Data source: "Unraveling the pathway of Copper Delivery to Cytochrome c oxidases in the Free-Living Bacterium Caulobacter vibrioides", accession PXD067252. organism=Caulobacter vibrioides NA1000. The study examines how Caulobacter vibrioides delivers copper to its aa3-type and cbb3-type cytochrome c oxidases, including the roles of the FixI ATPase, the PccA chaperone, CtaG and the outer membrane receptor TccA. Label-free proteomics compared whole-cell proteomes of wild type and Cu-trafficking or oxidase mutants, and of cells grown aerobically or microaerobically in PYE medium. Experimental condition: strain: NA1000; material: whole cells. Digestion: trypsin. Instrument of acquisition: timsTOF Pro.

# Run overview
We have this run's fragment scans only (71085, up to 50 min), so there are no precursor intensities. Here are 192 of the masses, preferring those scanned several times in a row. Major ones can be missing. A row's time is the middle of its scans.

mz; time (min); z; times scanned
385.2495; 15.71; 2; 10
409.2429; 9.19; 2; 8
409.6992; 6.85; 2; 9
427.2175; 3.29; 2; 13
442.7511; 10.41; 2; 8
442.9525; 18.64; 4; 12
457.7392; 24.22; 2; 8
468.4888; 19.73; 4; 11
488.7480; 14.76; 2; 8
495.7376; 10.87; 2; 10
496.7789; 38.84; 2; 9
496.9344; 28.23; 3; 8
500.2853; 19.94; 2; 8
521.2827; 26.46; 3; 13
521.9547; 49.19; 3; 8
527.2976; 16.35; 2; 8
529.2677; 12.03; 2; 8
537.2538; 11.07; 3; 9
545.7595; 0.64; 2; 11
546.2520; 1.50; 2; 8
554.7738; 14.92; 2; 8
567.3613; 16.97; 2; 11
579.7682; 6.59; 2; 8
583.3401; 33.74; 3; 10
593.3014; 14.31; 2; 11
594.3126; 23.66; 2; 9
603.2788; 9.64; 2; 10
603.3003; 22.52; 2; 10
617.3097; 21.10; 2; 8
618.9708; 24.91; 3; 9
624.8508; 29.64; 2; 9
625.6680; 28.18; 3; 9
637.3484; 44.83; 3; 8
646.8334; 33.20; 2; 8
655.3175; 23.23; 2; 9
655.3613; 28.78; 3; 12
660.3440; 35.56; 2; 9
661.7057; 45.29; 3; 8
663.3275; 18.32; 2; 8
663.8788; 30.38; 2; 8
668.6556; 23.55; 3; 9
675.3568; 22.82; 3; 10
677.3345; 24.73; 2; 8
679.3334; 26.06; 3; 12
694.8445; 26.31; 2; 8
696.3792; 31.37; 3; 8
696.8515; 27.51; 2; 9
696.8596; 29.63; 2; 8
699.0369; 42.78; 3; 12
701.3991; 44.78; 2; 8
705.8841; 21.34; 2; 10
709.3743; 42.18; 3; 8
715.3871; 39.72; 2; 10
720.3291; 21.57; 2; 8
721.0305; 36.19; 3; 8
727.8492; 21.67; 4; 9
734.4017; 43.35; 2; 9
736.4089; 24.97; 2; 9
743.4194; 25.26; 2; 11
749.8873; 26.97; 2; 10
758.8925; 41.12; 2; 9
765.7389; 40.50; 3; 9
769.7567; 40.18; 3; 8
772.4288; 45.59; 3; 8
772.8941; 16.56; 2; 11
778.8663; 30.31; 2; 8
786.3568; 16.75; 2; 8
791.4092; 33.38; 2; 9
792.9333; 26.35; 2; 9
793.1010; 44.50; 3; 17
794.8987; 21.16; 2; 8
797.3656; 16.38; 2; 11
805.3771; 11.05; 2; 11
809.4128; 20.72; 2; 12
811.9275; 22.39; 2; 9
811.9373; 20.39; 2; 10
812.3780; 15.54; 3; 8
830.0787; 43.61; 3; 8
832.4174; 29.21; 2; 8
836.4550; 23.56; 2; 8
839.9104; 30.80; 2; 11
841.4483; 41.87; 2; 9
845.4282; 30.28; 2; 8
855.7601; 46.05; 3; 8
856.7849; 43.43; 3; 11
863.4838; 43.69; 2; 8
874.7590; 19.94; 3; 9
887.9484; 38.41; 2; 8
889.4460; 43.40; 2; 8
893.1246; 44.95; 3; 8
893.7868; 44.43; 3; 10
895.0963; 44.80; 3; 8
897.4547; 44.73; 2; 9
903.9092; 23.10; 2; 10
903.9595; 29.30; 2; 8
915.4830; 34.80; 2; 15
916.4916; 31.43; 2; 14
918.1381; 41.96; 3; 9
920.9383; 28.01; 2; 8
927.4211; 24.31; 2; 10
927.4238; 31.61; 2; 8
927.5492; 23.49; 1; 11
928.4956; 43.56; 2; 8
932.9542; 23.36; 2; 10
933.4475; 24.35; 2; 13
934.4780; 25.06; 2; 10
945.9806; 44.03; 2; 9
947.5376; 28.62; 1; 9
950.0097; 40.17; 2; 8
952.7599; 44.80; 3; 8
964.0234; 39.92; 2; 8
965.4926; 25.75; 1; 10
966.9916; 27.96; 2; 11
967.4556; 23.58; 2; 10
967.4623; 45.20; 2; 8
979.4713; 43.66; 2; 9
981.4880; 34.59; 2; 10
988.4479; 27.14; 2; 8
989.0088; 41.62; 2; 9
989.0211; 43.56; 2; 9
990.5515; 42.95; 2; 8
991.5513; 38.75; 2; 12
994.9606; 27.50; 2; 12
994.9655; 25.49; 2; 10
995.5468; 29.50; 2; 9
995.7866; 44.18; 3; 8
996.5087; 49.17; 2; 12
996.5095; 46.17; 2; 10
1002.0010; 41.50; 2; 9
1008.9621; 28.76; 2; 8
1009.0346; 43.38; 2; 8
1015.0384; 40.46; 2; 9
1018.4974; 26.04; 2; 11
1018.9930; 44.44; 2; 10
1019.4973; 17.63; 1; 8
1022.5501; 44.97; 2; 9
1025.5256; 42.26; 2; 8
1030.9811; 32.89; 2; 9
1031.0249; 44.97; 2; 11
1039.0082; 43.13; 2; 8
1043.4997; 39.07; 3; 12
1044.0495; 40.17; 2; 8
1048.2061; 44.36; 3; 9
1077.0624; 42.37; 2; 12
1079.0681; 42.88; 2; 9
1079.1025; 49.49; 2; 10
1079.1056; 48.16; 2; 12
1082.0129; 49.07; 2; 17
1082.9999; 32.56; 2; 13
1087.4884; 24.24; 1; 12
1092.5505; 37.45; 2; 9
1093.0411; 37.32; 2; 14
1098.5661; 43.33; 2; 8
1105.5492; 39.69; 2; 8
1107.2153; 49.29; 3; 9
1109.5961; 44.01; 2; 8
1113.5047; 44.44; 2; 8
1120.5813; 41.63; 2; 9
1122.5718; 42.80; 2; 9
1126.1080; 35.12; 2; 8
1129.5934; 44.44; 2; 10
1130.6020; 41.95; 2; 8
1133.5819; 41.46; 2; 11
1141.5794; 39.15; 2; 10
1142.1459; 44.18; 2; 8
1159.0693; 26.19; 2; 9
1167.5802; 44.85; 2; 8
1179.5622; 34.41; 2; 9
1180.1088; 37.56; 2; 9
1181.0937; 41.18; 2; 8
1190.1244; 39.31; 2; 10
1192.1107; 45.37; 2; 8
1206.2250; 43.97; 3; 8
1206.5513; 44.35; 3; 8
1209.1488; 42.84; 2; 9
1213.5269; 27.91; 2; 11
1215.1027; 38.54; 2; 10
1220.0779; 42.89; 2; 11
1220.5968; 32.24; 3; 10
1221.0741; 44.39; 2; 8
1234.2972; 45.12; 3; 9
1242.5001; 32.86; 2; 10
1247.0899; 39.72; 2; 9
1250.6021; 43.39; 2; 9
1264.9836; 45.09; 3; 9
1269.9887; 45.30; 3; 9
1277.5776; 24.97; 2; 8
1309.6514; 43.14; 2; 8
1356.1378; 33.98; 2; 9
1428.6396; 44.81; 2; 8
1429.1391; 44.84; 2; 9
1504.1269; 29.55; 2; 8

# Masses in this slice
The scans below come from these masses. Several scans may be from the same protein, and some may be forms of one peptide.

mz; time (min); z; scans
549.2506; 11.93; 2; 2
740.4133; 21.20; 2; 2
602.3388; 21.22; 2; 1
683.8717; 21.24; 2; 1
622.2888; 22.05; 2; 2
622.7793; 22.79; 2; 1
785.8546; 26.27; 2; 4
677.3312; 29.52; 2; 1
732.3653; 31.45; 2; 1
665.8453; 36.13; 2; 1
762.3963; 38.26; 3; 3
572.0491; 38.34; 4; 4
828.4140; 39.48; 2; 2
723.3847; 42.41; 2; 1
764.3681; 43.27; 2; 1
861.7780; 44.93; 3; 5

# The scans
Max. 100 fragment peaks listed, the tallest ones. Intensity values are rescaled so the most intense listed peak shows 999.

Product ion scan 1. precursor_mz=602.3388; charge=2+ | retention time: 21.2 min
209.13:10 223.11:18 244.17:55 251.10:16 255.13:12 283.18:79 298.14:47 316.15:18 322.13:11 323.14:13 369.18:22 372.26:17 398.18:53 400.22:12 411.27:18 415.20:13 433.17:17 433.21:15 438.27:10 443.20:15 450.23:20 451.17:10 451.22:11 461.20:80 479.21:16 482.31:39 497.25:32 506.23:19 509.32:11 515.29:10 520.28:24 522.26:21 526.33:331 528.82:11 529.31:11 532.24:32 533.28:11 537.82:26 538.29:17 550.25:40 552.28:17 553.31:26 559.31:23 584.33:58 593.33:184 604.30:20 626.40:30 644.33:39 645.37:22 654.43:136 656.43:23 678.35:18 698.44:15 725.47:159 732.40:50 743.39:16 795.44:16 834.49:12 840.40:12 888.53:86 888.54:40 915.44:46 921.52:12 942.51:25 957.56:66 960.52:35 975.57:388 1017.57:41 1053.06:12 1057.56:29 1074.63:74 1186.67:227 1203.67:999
Sequences that fit:
1. EVSYAKPGKPK [99%]
Protein: Xaa-pro dipeptidyl-peptidase (CCNA_02237, A0A0H3CBJ5)
Peak labels:
internal SY-CO	223.11
y2+	244.17
internal SY	251.10
internal KPG	283.18
b3-H2O+	298.14
b3+	316.15
y3+	372.26
y4-H2O+	411.27
internal SYAK	450.23
b4-H2O+	461.20
b4+	479.21
b10-H2O++	520.28
a5+	522.26
y5+	526.33
y10-NH3++	529.31
b5-H2O+	532.24
y10++	537.82
b5+	550.25
prec-H2O++	593.33
y6+	654.43
b6+	678.35
y7+	725.47
y8+	888.53
b9-H2O+	942.51
y9-H2O+	957.56
b9+	960.52
y9+	975.57
b10+	1057.56
y10+	1074.63
prec+	1203.67

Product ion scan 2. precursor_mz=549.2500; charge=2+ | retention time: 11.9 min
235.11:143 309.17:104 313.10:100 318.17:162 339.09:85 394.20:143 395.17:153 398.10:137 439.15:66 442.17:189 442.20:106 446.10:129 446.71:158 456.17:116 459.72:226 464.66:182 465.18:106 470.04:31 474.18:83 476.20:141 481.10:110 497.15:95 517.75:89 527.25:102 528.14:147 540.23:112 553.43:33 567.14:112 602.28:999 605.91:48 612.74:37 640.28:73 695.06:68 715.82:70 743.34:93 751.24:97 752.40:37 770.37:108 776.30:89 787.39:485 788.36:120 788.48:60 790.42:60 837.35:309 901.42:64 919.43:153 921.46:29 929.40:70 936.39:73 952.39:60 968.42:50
Sequences that fit:
1. YM[+15.9949]GKPDENK [98%]
Protein: Xaa-pro dipeptidyl-peptidase (CCNA_02237, A0A0H3CBJ5)
Peak labels:
y7++	394.20
internal PDEN	456.17
b8++	476.20
y5+	602.28
y7-NH3+	770.37
y7+	787.39
b7+	837.35

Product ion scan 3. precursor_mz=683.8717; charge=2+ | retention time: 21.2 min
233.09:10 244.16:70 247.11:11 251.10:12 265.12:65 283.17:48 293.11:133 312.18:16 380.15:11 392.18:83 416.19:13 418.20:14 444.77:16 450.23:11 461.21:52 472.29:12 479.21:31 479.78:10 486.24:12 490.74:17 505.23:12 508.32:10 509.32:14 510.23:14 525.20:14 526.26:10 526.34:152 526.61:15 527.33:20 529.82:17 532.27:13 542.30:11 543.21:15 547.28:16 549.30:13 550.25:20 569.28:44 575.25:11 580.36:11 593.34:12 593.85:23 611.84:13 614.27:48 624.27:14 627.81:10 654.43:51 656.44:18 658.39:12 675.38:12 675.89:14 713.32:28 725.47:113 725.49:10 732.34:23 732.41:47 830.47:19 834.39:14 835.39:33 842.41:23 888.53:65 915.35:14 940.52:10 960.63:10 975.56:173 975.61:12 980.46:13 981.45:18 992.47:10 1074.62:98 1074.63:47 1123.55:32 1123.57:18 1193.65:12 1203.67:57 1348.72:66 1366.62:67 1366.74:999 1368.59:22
Relative to scan 1, the neutral mass is about 163.07 Da heavier. Recurring here: that scan's y2+, y5+, y6+, y7+, y8+, y9+ and y10+. Moved by the same mass: scan 1's b3+ to 479.21 (b4+ here), b5+ to 713.32 (b6+ here), b9+ to 1123.57 (b10+ here).
Sequences that fit:
1. YEVSYAKPGKPK [99%]
Protein: Xaa-pro dipeptidyl-peptidase (CCNA_02237, A0A0H3CBJ5)
Peak labels:
y2+	244.16
a2+	265.12
internal KPG	283.17
b2+	293.11
b3+	392.18
y8++	444.77
b4-H2O+	461.21
b4+	479.21
y9-NH3++	479.78
y5+	526.34
y11-H2O++	593.34
b5-H2O+	624.27
y6+	654.43
b6+	713.32
y7+	725.47
y8+	888.53
y9+	975.56
y10+	1074.63
b10+	1123.57
y11+	1203.67
prec+	1366.74

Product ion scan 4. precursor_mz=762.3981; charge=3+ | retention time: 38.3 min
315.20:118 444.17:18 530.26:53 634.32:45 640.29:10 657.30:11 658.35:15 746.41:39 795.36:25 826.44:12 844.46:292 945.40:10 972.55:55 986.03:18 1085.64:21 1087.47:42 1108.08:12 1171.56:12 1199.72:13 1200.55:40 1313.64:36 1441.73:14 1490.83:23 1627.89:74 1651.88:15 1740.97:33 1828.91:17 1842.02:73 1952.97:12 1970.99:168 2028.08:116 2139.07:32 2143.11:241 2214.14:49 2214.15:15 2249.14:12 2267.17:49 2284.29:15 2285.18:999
Sequences that fit:
1. AADGETLHYEILKPIGFDPAK [99%]
Protein: Xaa-pro dipeptidyl-peptidase (CCNA_02237, A0A0H3CBJ5)
Peak labels:
y3+	315.20
b5+	444.17
internal PIGFD	530.26
y6+	634.32
b7-H2O+	640.29
b8+	795.36
b15++	826.44
y8+	844.46
y9+	972.55
y17++	986.03
y10+	1085.64
b10+	1087.47
b11+	1200.55
b12+	1313.64
b13+	1441.73
y13+	1490.83
y14+	1627.89
b15+	1651.88
y15+	1740.97
y16+	1842.02
b18-H2O+	1952.97
b18+	1970.99
y18+	2028.08
b20+	2139.07
y19+	2143.11
y20+	2214.14
prec+	2285.18

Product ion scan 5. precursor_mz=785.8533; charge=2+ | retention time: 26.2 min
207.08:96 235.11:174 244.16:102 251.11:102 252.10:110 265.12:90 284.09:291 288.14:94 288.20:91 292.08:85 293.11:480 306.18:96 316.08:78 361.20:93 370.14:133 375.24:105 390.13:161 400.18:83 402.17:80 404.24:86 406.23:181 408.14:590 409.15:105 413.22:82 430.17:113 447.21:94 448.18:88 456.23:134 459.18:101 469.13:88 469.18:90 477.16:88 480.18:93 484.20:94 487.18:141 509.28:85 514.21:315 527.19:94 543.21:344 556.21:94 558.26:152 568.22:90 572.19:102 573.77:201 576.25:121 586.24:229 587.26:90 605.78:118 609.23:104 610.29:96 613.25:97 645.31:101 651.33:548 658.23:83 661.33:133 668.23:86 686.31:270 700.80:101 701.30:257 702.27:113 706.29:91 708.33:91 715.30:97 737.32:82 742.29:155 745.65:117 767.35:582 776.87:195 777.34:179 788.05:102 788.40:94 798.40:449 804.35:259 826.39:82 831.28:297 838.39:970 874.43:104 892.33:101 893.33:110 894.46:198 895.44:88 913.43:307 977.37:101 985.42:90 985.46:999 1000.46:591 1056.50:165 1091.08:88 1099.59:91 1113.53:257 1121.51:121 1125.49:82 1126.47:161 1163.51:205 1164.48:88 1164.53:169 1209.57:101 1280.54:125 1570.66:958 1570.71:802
Sequences that fit:
1. VADN[+0.9840]GGAFAGTYSDPK [90%]
Protein: Xaa-pro dipeptidyl-peptidase (CCNA_02237, A0A0H3CBJ5)
Peak labels:
y2+	244.16
b7+	586.24
y14++	700.80
b8-H2O+	715.30
y7+	767.35
prec-NH3++	777.34
b9+	804.35
y8+	838.39
y9+	985.46
y10+	1056.50
y11+	1113.53
b12+	1125.49
prec+	1570.71

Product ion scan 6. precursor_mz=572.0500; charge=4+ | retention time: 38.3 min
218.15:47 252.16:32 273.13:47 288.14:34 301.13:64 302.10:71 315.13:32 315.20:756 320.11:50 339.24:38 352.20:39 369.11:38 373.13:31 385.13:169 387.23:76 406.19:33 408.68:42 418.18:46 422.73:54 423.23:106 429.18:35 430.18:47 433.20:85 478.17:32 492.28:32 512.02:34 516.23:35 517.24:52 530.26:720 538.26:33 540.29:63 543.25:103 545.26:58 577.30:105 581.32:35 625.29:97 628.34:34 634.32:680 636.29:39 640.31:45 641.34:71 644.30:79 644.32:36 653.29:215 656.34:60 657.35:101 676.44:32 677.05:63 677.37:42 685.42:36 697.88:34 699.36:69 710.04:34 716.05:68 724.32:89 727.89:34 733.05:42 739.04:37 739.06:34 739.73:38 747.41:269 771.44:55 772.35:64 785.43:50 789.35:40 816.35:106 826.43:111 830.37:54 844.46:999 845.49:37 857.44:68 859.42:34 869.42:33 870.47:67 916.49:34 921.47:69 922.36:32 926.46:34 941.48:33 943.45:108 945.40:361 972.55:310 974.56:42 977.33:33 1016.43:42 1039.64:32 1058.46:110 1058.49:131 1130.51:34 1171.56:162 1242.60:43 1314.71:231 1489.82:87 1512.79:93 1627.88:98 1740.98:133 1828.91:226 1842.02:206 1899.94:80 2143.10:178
Same neutral mass as scan 4, at another charge and at about the same time. The peaks in common include that scan's y3+, y6+, y8+, y9+, y14+, y15+, y16+ and y19+.
Sequences that fit:
1. AADGETLHYEILKPIGFDPAK [99%]
Protein: Xaa-pro dipeptidyl-peptidase (CCNA_02237, A0A0H3CBJ5)
Peak labels:
y2+	218.15
b4+	315.13
y3+	315.20
internal TLH	352.20
internal ADGE	373.13
y8++	422.73
internal IGFD	433.20
internal PIGFD	530.26
y5+	577.30
y6+	634.32
y7+	747.41
b15++	826.43
y8+	844.46
y9+	972.55
y14+	1627.88
y15+	1740.98
y16+	1842.02
y19+	2143.10

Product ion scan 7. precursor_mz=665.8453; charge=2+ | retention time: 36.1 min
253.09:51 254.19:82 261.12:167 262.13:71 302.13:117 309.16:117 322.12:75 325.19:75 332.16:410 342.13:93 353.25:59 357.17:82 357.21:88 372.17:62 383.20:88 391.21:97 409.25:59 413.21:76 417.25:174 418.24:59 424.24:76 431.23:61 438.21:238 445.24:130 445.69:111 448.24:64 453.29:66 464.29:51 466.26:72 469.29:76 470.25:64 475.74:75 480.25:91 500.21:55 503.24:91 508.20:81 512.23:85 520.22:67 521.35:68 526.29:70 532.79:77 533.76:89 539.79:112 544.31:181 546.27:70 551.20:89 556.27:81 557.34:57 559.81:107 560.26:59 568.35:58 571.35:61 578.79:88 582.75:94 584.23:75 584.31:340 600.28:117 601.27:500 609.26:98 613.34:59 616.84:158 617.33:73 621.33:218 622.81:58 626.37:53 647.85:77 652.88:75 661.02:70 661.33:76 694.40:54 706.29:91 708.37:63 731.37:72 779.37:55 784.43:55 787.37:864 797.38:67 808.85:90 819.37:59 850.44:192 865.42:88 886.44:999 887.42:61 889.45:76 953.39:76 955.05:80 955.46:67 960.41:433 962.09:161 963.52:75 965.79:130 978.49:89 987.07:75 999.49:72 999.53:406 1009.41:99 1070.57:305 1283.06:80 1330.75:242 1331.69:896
Sequences that fit:
1. YPAIVSVYGGPHA [99%]
Protein: Xaa-pro dipeptidyl-peptidase (CCNA_02237, A0A0H3CBJ5)
Peak labels:
b2+	261.12
b3+	332.16
y5+	438.21
b4+	445.24
b5-H2O+	526.29
b5+	544.31
y12++	584.31
y6+	601.27
b6-H2O+	613.34
b12++	621.33
y8+	787.37
y9+	886.44
y10+	999.53
y11+	1070.57

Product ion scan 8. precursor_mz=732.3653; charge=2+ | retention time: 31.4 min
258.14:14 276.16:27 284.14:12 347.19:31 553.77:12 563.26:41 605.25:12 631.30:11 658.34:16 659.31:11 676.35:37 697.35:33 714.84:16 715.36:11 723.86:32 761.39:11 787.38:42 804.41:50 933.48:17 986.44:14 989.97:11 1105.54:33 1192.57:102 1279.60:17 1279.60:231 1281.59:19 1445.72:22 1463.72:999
Sequences that fit:
1. ALSSGDKELSEAEK [99%]
Protein: Xaa-pro dipeptidyl-peptidase (CCNA_02237, A0A0H3CBJ5)
Peak labels:
y2-H2O+	258.14
y2+	276.16
y3+	347.19
y5+	563.26
y12-H2O++	631.30
y6-H2O+	658.34
b13++	659.31
y6+	676.35
prec-NH3++	723.86
y7-H2O+	787.38
y8+	933.48
y10+	1105.54
y11+	1192.57
y12+	1279.60
prec+	1463.72

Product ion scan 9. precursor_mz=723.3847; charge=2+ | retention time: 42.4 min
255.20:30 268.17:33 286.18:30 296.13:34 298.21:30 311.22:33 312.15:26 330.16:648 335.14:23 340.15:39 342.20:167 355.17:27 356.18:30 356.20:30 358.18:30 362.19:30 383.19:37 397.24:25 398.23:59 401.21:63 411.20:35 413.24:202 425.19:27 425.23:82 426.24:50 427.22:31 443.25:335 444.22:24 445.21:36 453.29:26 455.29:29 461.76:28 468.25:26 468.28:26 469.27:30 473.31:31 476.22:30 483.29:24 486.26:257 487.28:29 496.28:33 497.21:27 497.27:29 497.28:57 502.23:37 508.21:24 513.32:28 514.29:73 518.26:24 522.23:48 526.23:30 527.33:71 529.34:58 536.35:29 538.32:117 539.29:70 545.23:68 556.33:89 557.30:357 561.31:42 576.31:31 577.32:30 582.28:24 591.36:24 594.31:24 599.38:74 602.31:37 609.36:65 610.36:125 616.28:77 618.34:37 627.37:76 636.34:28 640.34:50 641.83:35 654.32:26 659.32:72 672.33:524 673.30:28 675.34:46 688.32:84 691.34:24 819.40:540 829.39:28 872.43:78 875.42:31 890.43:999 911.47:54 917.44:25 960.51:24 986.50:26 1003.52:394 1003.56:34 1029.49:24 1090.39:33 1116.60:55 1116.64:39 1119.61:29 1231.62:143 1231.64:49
Sequences that fit:
1. TLDLLAFDAAT[-18.0106]GAGK [80%]
2. anything else [20%]
Protein: Xaa-pro dipeptidyl-peptidase (CCNA_02237, A0A0H3CBJ5), if the peptide is right
Peak labels:
internal LLA	298.21
b3-H2O+	312.15
b3+	330.16
internal LDL	342.20
internal DLLA	413.24
b4-H2O+	425.23
b4+	443.25
internal LDLL	455.29
y6-H2O+	468.25
y6+	486.26
b5-H2O+	538.32
y7-H2O+	539.29
b5+	556.33
y7+	557.30
a6+	599.38
b6-H2O+	609.36
b6+	627.37
y8-H2O+	654.32
y8+	672.33
y9+	819.40
y10-H2O+	872.43
y10+	890.43
b9+	960.51
y11-NH3+	986.50
y11+	1003.52
y12+	1116.60
y13+	1231.64

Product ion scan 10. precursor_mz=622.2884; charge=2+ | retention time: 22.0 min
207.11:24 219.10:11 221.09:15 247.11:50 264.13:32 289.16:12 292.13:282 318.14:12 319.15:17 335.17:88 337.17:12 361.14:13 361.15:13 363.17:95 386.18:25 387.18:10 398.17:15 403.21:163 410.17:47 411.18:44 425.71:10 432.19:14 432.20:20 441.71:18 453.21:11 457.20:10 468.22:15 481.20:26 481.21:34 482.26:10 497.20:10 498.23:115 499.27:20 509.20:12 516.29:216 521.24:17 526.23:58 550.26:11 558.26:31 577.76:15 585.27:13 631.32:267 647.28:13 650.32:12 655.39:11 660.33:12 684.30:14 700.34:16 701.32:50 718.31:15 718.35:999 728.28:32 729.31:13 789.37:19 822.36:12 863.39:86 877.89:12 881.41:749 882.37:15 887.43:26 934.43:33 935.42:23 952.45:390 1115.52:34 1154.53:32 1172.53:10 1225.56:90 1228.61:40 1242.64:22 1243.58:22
Sequences that fit:
1. AGYAYSDINNR [99%]
Protein: Xaa-pro dipeptidyl-peptidase (CCNA_02237, A0A0H3CBJ5)
Peak labels:
a3+	264.13
y2+	289.16
b3+	292.13
a4+	335.17
b4+	363.17
y3-NH3+	386.18
internal YAY	398.17
y3+	403.21
y7-H2O++	432.20
a5+	498.23
y4-NH3+	499.27
y4+	516.29
b5+	526.23
y9++	558.26
y10-H2O++	577.76
y5+	631.32
y6-H2O+	700.34
y6-NH3+	701.32
y6+	718.35
b7+	728.28
y7+	881.41
y8-H2O+	934.43
y8-NH3+	935.42
y8+	952.45
y10-H2O+	1154.53
y10+	1172.53
prec+	1243.58

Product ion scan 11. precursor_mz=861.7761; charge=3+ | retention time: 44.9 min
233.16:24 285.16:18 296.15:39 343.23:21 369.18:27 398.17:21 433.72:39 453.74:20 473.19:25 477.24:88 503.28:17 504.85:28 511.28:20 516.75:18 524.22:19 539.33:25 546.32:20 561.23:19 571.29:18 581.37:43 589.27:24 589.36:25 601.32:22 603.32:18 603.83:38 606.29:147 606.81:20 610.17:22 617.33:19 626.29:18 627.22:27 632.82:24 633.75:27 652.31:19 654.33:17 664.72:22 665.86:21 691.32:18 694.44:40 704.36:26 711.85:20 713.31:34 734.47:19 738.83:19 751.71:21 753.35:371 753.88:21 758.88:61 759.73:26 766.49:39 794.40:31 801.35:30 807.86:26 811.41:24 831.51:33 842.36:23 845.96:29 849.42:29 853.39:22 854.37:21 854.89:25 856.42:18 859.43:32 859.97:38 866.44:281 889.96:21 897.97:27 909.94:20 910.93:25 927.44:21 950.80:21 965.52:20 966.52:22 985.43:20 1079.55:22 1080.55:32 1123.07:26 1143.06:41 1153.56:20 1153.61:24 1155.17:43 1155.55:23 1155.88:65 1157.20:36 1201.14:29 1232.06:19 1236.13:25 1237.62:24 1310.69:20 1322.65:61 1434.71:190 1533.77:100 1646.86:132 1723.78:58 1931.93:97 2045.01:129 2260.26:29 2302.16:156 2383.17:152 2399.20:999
Sequences that fit:
1. LAPGSLLLLHGMADDNVIFENSTR [99%]
Protein: Xaa-pro dipeptidyl-peptidase (CCNA_02237, A0A0H3CBJ5)
Peak labels:
y7++	433.72
y4+	477.24
b6+	539.33
internal PGSLLL	581.37
y10-NH3++	589.27
y5+	606.29
y6+	753.35
y7-NH3+	849.42
y15++	853.39
y7+	866.44
y16++	909.94
y8+	965.52
y8+ 13C	966.52
y9+	1079.55
y20++	1123.07
y21-NH3++	1143.06
y17+	1931.93
y18+	2045.01
y21+	2302.16
y22+	2399.20

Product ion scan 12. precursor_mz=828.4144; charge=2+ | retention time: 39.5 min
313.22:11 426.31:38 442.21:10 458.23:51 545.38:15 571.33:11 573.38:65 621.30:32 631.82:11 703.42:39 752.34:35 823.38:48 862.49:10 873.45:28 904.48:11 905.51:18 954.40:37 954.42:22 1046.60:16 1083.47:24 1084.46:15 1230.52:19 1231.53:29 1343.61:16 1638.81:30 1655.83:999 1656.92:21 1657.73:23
Sequences that fit:
1. KAILFEMAMYPGER [99%]
Protein: Xaa-pro dipeptidyl-peptidase (CCNA_02237, A0A0H3CBJ5)
Peak labels:
b3+	313.22
b4+	426.31
y4+	458.23
b5+	573.38
y5+	621.30
y6+	752.34
y7+	823.38
b8+	904.48
y8+	954.42
y9+	1083.47
y10+	1230.52
y11+	1343.61
prec+	1655.83

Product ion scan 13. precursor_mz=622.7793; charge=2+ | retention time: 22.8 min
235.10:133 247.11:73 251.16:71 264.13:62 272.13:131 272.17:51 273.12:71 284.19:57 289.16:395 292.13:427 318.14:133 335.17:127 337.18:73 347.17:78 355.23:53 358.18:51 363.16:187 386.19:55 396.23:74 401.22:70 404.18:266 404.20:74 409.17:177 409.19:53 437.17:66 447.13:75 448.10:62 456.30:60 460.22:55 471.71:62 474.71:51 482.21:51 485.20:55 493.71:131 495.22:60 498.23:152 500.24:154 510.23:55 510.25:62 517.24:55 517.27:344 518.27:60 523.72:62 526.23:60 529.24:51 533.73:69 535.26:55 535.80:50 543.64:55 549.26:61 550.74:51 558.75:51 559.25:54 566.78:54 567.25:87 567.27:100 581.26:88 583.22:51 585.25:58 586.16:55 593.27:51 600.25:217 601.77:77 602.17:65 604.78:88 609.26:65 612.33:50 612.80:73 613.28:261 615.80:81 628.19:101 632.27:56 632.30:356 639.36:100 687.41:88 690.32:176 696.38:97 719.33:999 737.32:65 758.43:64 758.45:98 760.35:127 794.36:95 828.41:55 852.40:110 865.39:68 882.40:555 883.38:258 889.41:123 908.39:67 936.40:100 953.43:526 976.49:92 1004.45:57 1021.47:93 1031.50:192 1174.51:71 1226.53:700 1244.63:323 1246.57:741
Relative to scan 10, this peptide measures about 0.98 Da heavier. The peaks in common include that scan's b3+, b4+, b5+ and y2+. Shifted by that mass: scan 10's y3+ to 404.18, y4+ to 517.27, y5+ to 632.30, y6+ to 719.33, y7+ to 882.40.
Sequences that fit:
1. AGYAYSDIN[+0.9840]NR [95%]
Protein: Xaa-pro dipeptidyl-peptidase (CCNA_02237, A0A0H3CBJ5)
Peak labels:
y2-NH3+	272.13
y2+	289.16
b3+	292.13
a4+	335.17
b4+	363.16
y3+	404.18
internal AYSD	437.17
internal YAYS	485.20
a5+	498.23
y4-NH3+	500.24
y4+	517.27
b5+	526.23
y9++	558.75
y9++ 13C	559.25
y5+	632.30
y6+	719.33
y7+	882.40
y8-NH3+	936.40
y8+	953.43

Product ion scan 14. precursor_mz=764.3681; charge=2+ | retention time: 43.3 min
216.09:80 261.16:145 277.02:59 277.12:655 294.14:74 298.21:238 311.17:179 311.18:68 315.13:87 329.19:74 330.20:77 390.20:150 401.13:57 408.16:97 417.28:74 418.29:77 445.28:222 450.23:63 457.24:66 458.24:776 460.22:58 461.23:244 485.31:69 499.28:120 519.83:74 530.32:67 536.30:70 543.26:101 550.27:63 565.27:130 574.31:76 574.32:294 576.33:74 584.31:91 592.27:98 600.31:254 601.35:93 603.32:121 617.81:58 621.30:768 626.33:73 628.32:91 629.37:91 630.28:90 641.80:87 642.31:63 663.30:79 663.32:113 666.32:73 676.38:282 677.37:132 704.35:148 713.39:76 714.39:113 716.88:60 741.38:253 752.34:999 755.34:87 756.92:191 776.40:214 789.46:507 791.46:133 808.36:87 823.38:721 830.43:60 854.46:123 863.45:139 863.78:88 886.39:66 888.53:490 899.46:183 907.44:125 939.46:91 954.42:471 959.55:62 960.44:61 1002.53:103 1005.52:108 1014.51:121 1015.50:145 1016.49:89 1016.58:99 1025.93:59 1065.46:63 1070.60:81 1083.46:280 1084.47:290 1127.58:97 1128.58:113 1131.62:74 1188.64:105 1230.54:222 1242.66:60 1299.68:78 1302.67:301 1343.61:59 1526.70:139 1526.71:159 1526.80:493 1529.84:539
Against scan 12, the neutral mass is about 128.09 Da lighter. Recurring here: that scan's y4+, y5+, y6+, y7+, y8+, y9+, y10+ and y11+. Moved by the same mass: scan 12's b4+ to 298.21 (b3+ here), b5+ to 445.28 (b4+ here), b8+ to 776.40 (b7+ here).
Sequences that fit:
1. AILFEMAMYPGER [99%]
Protein: Xaa-pro dipeptidyl-peptidase (CCNA_02237, A0A0H3CBJ5)
Peak labels:
b3+	298.21
internal LFE	390.20
a4+	417.28
b4+	445.28
y4+	458.24
b5+	574.32
y5+	621.30
y11-H2O++	663.30
y6+	752.34
b7+	776.40
y7+	823.38
b8+	907.44
y8+	954.42
y9-H2O+	1065.46
y9+	1083.46
y9+ 13C	1084.47
y10+	1230.54
y11+	1343.61

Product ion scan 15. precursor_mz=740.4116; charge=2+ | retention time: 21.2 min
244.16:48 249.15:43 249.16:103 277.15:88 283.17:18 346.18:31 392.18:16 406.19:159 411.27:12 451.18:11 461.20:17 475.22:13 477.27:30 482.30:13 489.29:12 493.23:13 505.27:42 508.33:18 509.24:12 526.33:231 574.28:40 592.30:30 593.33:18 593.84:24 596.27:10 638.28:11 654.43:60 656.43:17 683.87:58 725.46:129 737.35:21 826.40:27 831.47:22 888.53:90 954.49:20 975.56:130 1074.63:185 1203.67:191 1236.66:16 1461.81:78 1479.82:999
Against scan 3, this peptide measures about 113.08 Da heavier. Shared peaks include scan 3's y2+, y5+, y6+, y7+, y8+, y9+, y10+ and y11+. Shifted by that mass: that scan's b2+ to 406.19 (b3+ here), b3+ to 505.27 (b4+ here), b4+ to 592.30 (b5+ here), b6+ to 826.40 (b7+ here), b10+ to 1236.66 (b11+ here).
Sequences that fit:
1. LYEVSYAKPGKPK [99%]
Protein: Xaa-pro dipeptidyl-peptidase (CCNA_02237, A0A0H3CBJ5)
Peak labels:
y2+	244.16
a2+	249.16
b2+	277.15
internal YEV	392.18
b3+	406.19
y4-H2O+	411.27
a4+	477.27
b4+	505.27
y5+	526.33
b5-H2O+	574.28
b5+	592.30
y11-H2O++	593.33
y11-H2O++ 13C	593.84
y6+	654.43
y12++	683.87
y7+	725.46
b6-H2O+	737.35
b7+	826.40
y8+	888.53
b8+	954.49
y9+	975.56
y10+	1074.63
y11+	1203.67
b11+	1236.66
prec+	1479.82

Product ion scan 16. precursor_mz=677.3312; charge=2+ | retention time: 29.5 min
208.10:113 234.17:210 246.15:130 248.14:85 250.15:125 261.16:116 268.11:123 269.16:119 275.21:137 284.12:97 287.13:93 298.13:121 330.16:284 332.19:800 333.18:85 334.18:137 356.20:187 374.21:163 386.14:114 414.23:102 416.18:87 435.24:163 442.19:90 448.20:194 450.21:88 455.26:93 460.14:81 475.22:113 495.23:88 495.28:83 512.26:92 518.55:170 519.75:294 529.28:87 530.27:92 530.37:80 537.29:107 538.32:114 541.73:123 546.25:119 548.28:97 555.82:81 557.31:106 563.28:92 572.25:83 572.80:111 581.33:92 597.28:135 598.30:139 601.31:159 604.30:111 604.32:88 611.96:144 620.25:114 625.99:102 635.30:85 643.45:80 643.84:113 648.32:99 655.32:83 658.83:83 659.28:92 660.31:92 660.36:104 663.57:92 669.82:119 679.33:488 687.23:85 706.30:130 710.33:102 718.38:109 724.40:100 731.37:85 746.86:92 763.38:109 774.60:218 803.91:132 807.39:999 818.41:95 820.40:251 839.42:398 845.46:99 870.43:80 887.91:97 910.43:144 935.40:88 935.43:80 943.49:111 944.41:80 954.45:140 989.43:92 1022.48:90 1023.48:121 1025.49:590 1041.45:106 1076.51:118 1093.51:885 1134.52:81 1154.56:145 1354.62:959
Sequences that fit:
1. FLASQPYVDADK [90%]
Protein: Xaa-pro dipeptidyl-peptidase (CCNA_02237, A0A0H3CBJ5)
Peak labels:
b2+	261.16
internal ASQ	287.13
b3+	332.19
y3+	333.18
y4+	448.20
internal PYVD	475.22
b5-H2O+	529.28
internal PYVDA	546.25
y6+	710.33
b7+	807.39
y8+	935.43
y9+	1022.48
y10-NH3+	1076.51
y10+	1093.51
Likely co-fragmented peptide: SLEADDTYATLR (2+), giving b3+ 330.16, y6+ 724.40, y8+ 954.45, y9+ 1025.49

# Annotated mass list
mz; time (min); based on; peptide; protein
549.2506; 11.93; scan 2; YM[+15.9949]GKPDENK; Xaa-pro dipeptidyl-peptidase (A0A0H3CBJ5)
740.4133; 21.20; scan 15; LYEVSYAKPGKPK; Xaa-pro dipeptidyl-peptidase (A0A0H3CBJ5)
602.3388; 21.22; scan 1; EVSYAKPGKPK; Xaa-pro dipeptidyl-peptidase (A0A0H3CBJ5)
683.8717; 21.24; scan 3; YEVSYAKPGKPK; Xaa-pro dipeptidyl-peptidase (A0A0H3CBJ5)
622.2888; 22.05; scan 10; AGYAYSDINNR; Xaa-pro dipeptidyl-peptidase (A0A0H3CBJ5)
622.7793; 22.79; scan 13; AGYAYSDIN[+0.9840]NR; Xaa-pro dipeptidyl-peptidase (A0A0H3CBJ5)
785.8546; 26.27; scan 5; VADN[+0.9840]GGAFAGTYSDPK; Xaa-pro dipeptidyl-peptidase (A0A0H3CBJ5)
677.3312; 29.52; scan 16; FLASQPYVDADK; Xaa-pro dipeptidyl-peptidase (A0A0H3CBJ5)
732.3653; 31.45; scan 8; ALSSGDKELSEAEK; Xaa-pro dipeptidyl-peptidase (A0A0H3CBJ5)
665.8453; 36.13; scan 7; YPAIVSVYGGPHA; Xaa-pro dipeptidyl-peptidase (A0A0H3CBJ5)
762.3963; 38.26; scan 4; AADGETLHYEILKPIGFDPAK; Xaa-pro dipeptidyl-peptidase (A0A0H3CBJ5)
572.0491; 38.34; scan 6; AADGETLHYEILKPIGFDPAK; Xaa-pro dipeptidyl-peptidase (A0A0H3CBJ5)
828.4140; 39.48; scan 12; KAILFEMAMYPGER; Xaa-pro dipeptidyl-peptidase (A0A0H3CBJ5)
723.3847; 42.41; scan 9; TLDLLAFDAAT[-18.0106]GAGK (uncertain); Xaa-pro dipeptidyl-peptidase (A0A0H3CBJ5), if the peptide is right
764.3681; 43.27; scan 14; AILFEMAMYPGER; Xaa-pro dipeptidyl-peptidase (A0A0H3CBJ5)
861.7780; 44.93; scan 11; LAPGSLLLLHGMADDNVIFENSTR; Xaa-pro dipeptidyl-peptidase (A0A0H3CBJ5)

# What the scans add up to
- Scans 1, 2, 3, 4, 5, 6, 7, 8, 10, 11, 12, 13, 14, 15 and 16: 13 peptides of Xaa-pro dipeptidyl-peptidase (CCNA_02237, A0A0H3CBJ5). These scans cover residues 85-98, 406-418, 431-446, 492-512, 514-526, 585-596, 643-662, 666-689 and 697-710 of its 738 residues. Scan 9 may belong here too.